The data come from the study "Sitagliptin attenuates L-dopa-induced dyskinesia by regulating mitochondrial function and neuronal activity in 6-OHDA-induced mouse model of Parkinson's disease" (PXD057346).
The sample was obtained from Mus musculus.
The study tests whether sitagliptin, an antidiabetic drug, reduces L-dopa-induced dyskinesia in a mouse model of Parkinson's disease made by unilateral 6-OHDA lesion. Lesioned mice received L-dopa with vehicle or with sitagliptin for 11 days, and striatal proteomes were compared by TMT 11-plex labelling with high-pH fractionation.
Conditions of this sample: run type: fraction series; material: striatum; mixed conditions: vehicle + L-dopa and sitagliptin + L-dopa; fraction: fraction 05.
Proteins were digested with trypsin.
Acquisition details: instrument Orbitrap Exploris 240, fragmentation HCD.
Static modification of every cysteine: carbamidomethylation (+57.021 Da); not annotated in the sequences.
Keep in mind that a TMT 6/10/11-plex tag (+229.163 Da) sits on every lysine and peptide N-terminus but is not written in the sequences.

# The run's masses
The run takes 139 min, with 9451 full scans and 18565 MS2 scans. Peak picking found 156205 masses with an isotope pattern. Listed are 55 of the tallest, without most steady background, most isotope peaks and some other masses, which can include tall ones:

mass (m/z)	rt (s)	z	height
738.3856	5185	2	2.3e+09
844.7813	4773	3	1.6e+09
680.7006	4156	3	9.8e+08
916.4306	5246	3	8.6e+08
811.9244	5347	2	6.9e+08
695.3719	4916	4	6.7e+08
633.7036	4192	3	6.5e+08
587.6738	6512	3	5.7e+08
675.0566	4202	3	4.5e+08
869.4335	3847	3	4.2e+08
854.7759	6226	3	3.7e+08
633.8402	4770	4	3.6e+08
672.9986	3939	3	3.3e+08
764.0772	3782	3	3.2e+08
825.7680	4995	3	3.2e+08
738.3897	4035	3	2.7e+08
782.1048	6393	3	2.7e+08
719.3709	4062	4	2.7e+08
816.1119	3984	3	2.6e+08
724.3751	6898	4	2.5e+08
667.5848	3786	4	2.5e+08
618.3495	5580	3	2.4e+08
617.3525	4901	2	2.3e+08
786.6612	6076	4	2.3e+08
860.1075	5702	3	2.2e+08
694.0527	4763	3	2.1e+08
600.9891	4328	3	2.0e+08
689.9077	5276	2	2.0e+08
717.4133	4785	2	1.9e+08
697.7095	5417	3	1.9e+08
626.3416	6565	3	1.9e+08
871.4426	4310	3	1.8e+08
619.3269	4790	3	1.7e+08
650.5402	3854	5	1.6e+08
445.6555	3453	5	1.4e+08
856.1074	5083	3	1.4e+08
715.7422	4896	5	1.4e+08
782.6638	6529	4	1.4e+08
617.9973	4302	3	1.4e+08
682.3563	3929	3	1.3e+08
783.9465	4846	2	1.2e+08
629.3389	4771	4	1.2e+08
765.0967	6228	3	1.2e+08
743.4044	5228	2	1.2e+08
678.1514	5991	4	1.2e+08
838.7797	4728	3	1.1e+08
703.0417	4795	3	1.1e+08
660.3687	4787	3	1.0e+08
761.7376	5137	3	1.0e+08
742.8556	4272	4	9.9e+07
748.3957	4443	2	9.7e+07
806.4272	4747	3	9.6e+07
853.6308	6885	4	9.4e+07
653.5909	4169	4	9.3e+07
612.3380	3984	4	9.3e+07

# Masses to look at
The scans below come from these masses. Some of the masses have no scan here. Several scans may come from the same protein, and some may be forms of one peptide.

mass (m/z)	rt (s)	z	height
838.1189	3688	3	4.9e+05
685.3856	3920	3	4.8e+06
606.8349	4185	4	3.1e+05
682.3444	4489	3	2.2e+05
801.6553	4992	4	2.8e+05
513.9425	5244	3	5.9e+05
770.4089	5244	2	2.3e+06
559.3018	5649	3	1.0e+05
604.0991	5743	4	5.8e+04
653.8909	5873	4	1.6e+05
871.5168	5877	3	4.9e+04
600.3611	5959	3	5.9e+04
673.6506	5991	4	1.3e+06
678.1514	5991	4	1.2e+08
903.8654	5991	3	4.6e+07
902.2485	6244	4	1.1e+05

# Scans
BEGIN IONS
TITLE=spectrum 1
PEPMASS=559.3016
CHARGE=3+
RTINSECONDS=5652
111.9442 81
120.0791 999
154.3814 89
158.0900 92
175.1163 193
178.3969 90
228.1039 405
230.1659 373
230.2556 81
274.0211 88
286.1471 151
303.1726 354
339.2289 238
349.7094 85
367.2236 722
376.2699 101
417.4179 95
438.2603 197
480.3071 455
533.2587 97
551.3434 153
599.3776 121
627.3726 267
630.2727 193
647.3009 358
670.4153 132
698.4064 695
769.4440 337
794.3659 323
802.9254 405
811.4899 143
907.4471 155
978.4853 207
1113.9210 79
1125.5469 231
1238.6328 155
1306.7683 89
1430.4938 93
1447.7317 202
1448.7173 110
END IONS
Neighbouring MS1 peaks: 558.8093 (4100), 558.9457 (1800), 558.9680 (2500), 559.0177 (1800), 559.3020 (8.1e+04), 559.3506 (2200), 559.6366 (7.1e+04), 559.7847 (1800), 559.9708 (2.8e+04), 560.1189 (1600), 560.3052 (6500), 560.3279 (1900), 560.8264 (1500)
Fragment annotation:
ion	m/z
immonium F	120.0791
tag ion	230.1659
y(2)	303.1726
y(9)	1125.5469
b(2)	438.2603
y(1)	175.1163
y(10)	1238.6328
b(3)	551.3434
y(2)-NH3	286.1471
y(1)-NH3	158.0900
Rank 1: AHLVAVFNEYQR - 45%

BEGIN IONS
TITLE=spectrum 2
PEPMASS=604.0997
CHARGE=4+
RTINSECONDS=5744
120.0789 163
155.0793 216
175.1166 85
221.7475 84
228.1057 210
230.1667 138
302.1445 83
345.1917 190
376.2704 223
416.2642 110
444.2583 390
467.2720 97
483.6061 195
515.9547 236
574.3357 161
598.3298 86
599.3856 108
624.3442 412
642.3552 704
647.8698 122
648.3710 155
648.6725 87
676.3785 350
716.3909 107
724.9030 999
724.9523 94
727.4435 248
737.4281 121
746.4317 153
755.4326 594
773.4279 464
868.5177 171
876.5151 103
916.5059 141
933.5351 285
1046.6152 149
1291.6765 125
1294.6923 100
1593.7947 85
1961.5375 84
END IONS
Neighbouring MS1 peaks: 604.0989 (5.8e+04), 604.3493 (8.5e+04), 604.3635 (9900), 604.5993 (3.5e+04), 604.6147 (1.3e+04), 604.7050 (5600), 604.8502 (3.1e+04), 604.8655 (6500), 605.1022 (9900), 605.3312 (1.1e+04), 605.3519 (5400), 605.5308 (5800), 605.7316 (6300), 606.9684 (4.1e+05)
Fragment annotation:
ion	m/z
y(11)^2	724.9030
b(4)	642.3552
b(5)	755.4326
y(12)^2	773.4279
b(4)-H2O	624.3442
b(2)	444.2583
y(10)^2	676.3785
y(6)	933.5351
a(5)	727.4435
y(12)^3	515.9547
internal PG	155.0793
y(11)^3	483.6061
b(1)	345.1917
b(6)	868.5177
immonium F	120.0789
y(8)^2	574.3357
y(9)^2 iso1	648.3710
y(7)	1046.6152
y(6)-NH3	916.5059
tag ion	230.1667
y(9)^2	647.8698
b(5)-H2O	737.4281
a(2)	416.2642
y(11)-NH3^2	716.3909
y(5)	876.5151
y(6)^2	467.2720
y(1)	175.1166
internal PGF	302.1445
Rank 1: DVPTILPPGFTIGAICKR - 99%

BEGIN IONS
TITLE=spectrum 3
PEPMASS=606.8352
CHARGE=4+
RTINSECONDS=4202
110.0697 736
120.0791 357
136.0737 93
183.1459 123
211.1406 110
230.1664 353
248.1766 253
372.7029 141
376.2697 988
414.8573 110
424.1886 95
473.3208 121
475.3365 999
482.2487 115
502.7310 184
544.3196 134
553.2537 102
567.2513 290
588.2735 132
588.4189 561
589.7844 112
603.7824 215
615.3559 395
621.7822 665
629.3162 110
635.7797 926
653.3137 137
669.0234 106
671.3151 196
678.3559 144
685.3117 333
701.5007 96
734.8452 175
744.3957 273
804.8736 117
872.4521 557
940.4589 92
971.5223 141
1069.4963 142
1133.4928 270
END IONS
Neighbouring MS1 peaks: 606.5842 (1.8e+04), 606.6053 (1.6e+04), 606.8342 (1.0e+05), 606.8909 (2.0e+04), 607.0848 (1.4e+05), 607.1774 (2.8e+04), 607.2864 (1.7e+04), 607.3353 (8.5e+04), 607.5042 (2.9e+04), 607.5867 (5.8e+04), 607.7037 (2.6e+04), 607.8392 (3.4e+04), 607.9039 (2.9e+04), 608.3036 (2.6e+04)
Fragment annotation:
ion	m/z
y(2)	475.3365
y(1)	376.2697
b(8)^2	635.7797
immonium H	110.0697
y(3)	588.4189
immonium F	120.0791
tag ion	230.1664
b(9)^2	685.3117
b(7)^2	567.2513
b(7)	1133.4928
b(6)^2	502.7310
b(10)^2	734.8452
b(7)-CH4SO	1069.4963
internal PL-CO	183.1459
b(12)-H2O^2	804.8736
b(2)	482.2487
b(3)	629.3162
internal PL	211.1406
y(4)	701.5007
b(8)^3	424.1886
b(6)-CH4SO	940.4589
Rank 1: DHFLM(+15.99)DEHVVGTPLLVK - 90%

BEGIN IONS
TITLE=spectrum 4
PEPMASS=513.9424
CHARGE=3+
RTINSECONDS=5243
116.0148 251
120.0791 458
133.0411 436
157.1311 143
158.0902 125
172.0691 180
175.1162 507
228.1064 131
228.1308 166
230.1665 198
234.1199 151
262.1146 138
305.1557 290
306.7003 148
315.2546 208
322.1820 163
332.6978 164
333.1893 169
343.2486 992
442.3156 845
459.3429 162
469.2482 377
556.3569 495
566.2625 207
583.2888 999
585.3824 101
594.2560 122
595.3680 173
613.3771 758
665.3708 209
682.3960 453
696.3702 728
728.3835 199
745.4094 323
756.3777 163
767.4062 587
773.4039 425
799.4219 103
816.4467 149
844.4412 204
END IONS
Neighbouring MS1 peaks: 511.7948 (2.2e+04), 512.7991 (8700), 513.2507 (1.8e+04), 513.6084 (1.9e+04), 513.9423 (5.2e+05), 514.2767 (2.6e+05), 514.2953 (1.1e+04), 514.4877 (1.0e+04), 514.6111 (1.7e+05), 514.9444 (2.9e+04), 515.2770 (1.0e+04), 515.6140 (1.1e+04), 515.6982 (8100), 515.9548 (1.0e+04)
Fragment annotation:
ion	m/z
y(4)	583.2888
b(1)	343.2486
b(2)	442.3156
b(4)	613.3771
y(5)	696.3702
y(6)	767.4062
y(1)	175.1162
b(3)	556.3569
immonium F	120.0791
immonium C(cam)	133.0411
b(5)	773.4039
y(3)	469.2482
a(5)	745.4094
y(2)-NH3	305.1557
a(1)	315.2546
y(4)-NH3	566.2625
b(6)	844.4412
tag ion	230.1665
internal NG	172.0691
b(4)-H2O	595.3680
internal LN	228.1308
b(5)-NH3	756.3777
y(2)	322.1820
internal NF-CO	234.1199
a(6)	816.4467
internal NF	262.1146
y(1)-NH3	158.0902
a(4)	585.3824
Rank 1: LVNGCALNFFR - 99%

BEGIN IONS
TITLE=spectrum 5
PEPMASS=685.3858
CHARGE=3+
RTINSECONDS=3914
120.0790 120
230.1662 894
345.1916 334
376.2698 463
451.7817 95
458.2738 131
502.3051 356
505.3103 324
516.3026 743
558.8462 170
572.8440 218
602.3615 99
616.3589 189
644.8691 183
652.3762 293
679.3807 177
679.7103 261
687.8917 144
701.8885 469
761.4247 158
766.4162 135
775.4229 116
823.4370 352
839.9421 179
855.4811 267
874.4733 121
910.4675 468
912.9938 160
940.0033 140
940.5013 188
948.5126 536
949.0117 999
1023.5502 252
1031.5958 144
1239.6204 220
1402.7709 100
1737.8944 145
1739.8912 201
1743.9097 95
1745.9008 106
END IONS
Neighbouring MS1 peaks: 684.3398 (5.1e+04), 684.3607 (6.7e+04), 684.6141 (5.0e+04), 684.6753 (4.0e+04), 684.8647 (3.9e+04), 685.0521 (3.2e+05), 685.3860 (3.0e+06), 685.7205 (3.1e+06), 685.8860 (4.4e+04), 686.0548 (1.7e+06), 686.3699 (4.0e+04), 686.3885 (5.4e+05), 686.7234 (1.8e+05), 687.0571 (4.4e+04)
Fragment annotation:
ion	m/z
tag ion	230.1662
b(5)^2	516.3026
b(9)^2	701.8885
y(6)	910.4675
y(1)	376.2698
y(5)	823.4370
b(1)	345.1916
y(2)	505.3103
y(3)	652.3762
y(11)^2	855.4811
p-NH3^3	679.7103
y(7)	1023.5502
y(9)	1239.6204
b(6)^2	572.8440
b(7)^2	616.3589
b(8)^2	644.8691
b(11)^2	839.9421
p-H2O^3	679.3807
b(5)	1031.5958
y(4)	766.4162
b(2)	458.2738
immonium F	120.0790
b(10)^2	775.4229
b(9)	1402.7709
b(4)^2	451.7817
Rank 1: DLKSELSGNFEK - 99%

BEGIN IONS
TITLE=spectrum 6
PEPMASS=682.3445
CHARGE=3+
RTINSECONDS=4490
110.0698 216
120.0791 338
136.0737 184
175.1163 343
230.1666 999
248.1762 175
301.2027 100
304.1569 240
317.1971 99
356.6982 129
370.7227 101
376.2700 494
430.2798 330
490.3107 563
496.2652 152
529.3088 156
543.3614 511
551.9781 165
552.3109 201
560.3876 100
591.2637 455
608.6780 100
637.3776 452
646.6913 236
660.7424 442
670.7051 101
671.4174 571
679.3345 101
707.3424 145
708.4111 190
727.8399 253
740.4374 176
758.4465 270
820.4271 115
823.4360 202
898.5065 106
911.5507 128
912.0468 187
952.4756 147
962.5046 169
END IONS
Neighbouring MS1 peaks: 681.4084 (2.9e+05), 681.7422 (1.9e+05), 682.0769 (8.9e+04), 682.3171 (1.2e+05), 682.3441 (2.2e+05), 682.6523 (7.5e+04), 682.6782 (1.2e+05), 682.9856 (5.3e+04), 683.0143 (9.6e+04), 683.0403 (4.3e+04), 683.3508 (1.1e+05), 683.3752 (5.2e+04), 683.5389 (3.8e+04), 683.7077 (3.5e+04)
Fragment annotation:
ion	m/z
tag ion	230.1666
b(4)	671.4174
y(2)	490.3107
b(3)	543.3614
y(1)	376.2700
y(3)	637.3776
immonium F	120.0791
b(2)	430.2798
b(5)	758.4465
y(5)	823.4360
y(4)	708.4111
b(5)-H2O	740.4374
b(7)	962.5046
y(6)	952.4756
b(7)-CH4SO	898.5065
b(1)	317.1971
Rank 1: SILQSM(+15.99)GMEDAFNK - 95%

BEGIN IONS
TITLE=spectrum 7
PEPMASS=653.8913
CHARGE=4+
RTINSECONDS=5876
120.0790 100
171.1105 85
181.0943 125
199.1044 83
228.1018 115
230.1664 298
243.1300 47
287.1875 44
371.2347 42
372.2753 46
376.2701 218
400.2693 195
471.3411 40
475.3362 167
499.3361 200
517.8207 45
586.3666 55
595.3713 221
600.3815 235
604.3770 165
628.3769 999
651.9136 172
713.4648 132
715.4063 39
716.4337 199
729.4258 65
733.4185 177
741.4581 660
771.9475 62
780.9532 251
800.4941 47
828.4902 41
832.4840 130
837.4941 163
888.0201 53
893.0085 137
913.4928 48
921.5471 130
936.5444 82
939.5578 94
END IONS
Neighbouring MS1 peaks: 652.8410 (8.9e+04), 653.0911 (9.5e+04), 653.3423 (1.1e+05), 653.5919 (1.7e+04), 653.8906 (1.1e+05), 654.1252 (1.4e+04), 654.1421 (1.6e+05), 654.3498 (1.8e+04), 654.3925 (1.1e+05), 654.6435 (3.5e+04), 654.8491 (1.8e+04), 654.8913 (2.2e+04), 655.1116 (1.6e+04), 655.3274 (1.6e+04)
Fragment annotation:
ion	m/z
b(4)	628.3769
b(5)	741.4581
tag ion	230.1664
y(9)^2	780.9532
a(4)	600.3815
y(6)^2	595.3713
y(1)	376.2701
b(3)	499.3361
y(8)^2	716.4337
b(2)	400.2693
y(4)	733.4185
y(7)^2	651.9136
y(2)	475.3362
y(3)	604.3770
y(10)^2	837.4941
a(5)	713.4648
y(5)	832.4840
b(7)-H2O	921.5471
internal PT-H2O	181.0943
b(7)	939.5578
internal PT-CO	171.1105
internal PT	199.1044
y(12)^2	936.5444
internal EELK	729.4258
y(9)-H2O^2	771.9475
y(3)-H2O	586.3666
y(11)^2	888.0201
internal EL	243.1300
a(2)	372.2753
b(1)	287.1875
y(10)-H2O^2	828.4902
a(3)	471.3411
y(4)-H2O	715.4063
Rank 1: GIVELPTLEELKVEEVK - 99%

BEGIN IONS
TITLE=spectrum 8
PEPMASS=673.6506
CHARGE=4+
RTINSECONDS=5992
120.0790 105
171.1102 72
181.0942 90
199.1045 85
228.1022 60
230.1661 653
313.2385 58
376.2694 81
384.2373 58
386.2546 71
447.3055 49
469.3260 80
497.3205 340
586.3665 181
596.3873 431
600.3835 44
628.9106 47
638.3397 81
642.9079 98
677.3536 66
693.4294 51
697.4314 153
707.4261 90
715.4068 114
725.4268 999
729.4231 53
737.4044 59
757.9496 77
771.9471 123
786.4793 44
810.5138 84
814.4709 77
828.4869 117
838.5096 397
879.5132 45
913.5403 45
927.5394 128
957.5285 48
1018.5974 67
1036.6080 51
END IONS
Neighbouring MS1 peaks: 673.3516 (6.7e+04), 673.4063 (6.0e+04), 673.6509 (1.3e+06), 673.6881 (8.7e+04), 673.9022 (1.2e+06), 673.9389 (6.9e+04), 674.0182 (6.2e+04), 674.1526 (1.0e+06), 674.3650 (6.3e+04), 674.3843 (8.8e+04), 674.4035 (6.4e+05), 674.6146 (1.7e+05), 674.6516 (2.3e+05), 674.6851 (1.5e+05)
Fragment annotation:
ion	m/z
b(5)	725.4268
tag ion	230.1661
b(4)	596.3873
b(6)	838.5096
b(3)	497.3205
y(3)	586.3665
a(5)	697.4314
y(12)^2	927.5394
y(9)^2	771.9471
y(10)^2	828.4869
y(4)	715.4068
y(7)^2	642.9079
internal PT-H2O	181.0942
y(8)^2	707.4261
internal PT	199.1045
a(6)	810.5138
y(1)	376.2694
a(3)	469.3260
y(5)	814.4709
internal GI	171.1102
b(8)-H2O	1018.5974
b(2)	384.2373
internal EELK	729.4231
b(8)	1036.6080
internal ELK	600.3835
Rank 1: PGIVELPTLEELKVEE(-18.01)VK - 70%; or PGIVELPTLEELKVE(-18.01)EVK - 15%
The fragments leave the site open.

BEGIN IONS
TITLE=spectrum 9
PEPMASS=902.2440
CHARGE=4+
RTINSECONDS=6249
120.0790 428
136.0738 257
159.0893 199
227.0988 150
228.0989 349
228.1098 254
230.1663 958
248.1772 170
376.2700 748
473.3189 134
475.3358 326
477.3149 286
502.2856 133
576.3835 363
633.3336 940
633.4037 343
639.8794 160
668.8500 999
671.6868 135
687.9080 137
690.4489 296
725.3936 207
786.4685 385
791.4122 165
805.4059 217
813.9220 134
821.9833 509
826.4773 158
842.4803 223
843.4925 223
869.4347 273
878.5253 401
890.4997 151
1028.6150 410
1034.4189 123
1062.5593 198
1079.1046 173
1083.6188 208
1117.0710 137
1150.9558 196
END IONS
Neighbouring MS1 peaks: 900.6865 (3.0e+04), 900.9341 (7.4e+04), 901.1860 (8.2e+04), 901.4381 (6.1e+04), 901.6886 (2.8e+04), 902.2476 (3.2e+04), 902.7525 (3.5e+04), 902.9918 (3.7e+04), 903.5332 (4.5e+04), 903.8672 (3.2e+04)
Fragment annotation:
ion	m/z
b(8)^2	668.8500
tag ion	230.1663
b(7)^2	633.3336
y(1)	376.2700
y(12)^2	821.9833
immonium F	120.0790
y(8)	1028.6150
y(13)^2	878.5253
y(11)^2	786.4685
y(3)	576.3835
y(4)	633.4037
y(2)	477.3149
b(11)^2	869.4347
b(10)^2	805.4059
b(9)^2	725.3936
y(16)^2	1079.1046
internal EP	227.0988
b(5)^2	502.2856
Rank 1: SKEEAFDAICQLIAGKEPANIGVTK - 90%

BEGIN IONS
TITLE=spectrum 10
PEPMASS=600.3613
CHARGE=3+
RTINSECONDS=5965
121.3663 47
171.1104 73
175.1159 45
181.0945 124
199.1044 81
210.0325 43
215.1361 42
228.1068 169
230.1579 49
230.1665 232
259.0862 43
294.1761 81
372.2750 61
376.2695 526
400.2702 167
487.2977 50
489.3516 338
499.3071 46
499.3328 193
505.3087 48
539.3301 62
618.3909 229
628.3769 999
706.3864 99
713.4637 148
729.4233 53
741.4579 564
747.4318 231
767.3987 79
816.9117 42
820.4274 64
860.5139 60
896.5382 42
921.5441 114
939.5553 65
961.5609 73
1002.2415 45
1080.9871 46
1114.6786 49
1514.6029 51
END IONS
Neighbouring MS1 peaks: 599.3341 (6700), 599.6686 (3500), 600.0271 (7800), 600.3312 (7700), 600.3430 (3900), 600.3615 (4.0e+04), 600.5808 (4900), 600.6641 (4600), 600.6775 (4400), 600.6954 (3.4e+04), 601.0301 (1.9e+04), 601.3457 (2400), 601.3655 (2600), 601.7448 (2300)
Compared with scan 7, this peptide measures about 813.47 Da lighter. Shared peaks include scan 7's b(2), b(3), b(4), b(5), b(7) and y(1).
Fragment annotation:
ion	m/z
b(4)	628.3769
b(5)	741.4579
y(1)	376.2695
y(2)	489.3516
tag ion	230.1665
y(4)	747.4318
y(3)	618.3909
b(3)	499.3328
b(2)	400.2702
a(5)	713.4637
internal PT-H2O	181.0945
b(7)-H2O	921.5441
internal PT	199.1044
y(6)	961.5609
internal PT-CO	171.1104
b(7)	939.5553
a(2)	372.2750
y(5)	860.5139
y(4)-H2O	729.4233
internal EE	259.0862
internal TL	215.1361
Rank 1: GIVELPTLEELK - 99%

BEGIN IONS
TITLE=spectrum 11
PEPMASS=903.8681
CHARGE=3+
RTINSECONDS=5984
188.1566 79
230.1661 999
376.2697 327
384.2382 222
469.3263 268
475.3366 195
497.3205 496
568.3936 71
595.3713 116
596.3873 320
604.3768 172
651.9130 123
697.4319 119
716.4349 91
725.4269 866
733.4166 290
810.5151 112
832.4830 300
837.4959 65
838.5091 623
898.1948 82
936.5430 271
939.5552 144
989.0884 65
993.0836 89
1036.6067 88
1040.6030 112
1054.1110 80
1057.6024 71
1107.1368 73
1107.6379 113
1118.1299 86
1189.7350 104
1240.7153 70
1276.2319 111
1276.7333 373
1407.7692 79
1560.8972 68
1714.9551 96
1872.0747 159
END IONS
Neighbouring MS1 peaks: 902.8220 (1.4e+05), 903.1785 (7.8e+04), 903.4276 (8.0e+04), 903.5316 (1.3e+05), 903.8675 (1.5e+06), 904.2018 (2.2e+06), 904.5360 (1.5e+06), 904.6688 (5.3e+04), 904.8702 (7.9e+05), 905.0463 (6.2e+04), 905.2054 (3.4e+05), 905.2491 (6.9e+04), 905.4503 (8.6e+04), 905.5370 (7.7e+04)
Relative to scan 7, this peptide measures about 97.05 Da heavier. Recurring here: that scan's y(3), y(4), y(5), y(6)^2, y(7)^2, y(8)^2, y(10)^2 and y(12)^2. Shifted by that mass: scan 7's b(1) to 384.2382 (b(2) here), b(2) to 497.3205 (b(3) here), b(3) to 596.3873 (b(4) here), b(4) to 725.4269 (b(5) here), b(5) to 838.5091 (b(6) here).
Fragment annotation:
ion	m/z
tag ion	230.1661
b(5)	725.4269
b(6)	838.5091
b(3)	497.3205
y(1)	376.2697
b(4)	596.3873
y(5)	832.4830
y(4)	733.4166
y(12)^2	936.5430
a(3)	469.3263
b(2)	384.2382
y(2)	475.3366
y(3)	604.3768
y(12)	1872.0747
b(13)^2	939.5552
y(7)^2	651.9130
a(5)	697.4319
y(6)^2	595.3713
y(15)^2 iso1	1107.6379
a(6)	810.5151
y(6)	1189.7350
y(8)^2	716.4349
y(13)^2	993.0836
b(8)	1036.6067
b(16)^2	1118.1299
p-NH3^3	898.1948
b(11)	1407.7692
y(15)^2	1107.1368
y(14)^2	1057.6024
a(4)	568.3936
y(9)	1560.8972
y(10)^2	837.4959
b(14)^2	989.0884
Rank 1: PGIVELPTLEELKVEEVK - 99%

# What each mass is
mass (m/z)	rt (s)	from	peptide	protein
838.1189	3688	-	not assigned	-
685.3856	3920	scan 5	DLKSELSGNFEK	Anxa11
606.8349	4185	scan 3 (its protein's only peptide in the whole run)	DHFLM(+15.99)DEHVVGTPLLVK	Sema4a (rests on one peptide)
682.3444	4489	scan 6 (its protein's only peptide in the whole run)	SILQSM(+15.99)GMEDAFNK	Serpinb2 (rests on one peptide)
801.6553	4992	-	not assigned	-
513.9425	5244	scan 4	LVNGCALNFFR	Ndufa8
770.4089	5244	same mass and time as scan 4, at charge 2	LVNGCALNFFR	Ndufa8
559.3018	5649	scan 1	AHLVAVFNEYQR (only a guess)	Anxa11, if the peptide is right
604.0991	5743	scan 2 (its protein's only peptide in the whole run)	DVPTILPPGFTIGAICKR	Hmbs (rests on one peptide)
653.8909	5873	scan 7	GIVELPTLEELKVEEVK	Ndufa8
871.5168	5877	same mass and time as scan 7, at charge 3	GIVELPTLEELKVEEVK	Ndufa8
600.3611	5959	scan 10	GIVELPTLEELK	Ndufa8
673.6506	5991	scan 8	PGIVELPTLEELKVEE(-18.01)VK (site uncertain)	Ndufa8
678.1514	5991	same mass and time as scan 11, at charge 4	PGIVELPTLEELKVEEVK	Ndufa8
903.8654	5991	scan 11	PGIVELPTLEELKVEEVK	Ndufa8
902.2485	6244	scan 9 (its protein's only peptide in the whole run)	SKEEAFDAICQLIAGKEPANIGVTK	Tppp3 (rests on one peptide)

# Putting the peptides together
- Scans 4, 7, 8, 10 and 11: 4 peptides of NADH dehydrogenase [ubiquinone] 1 alpha subcomplex subunit 8 (Ndufa8, Q9DCJ5). These scans cover residues 2-19 and 62-72 of its 172 residues.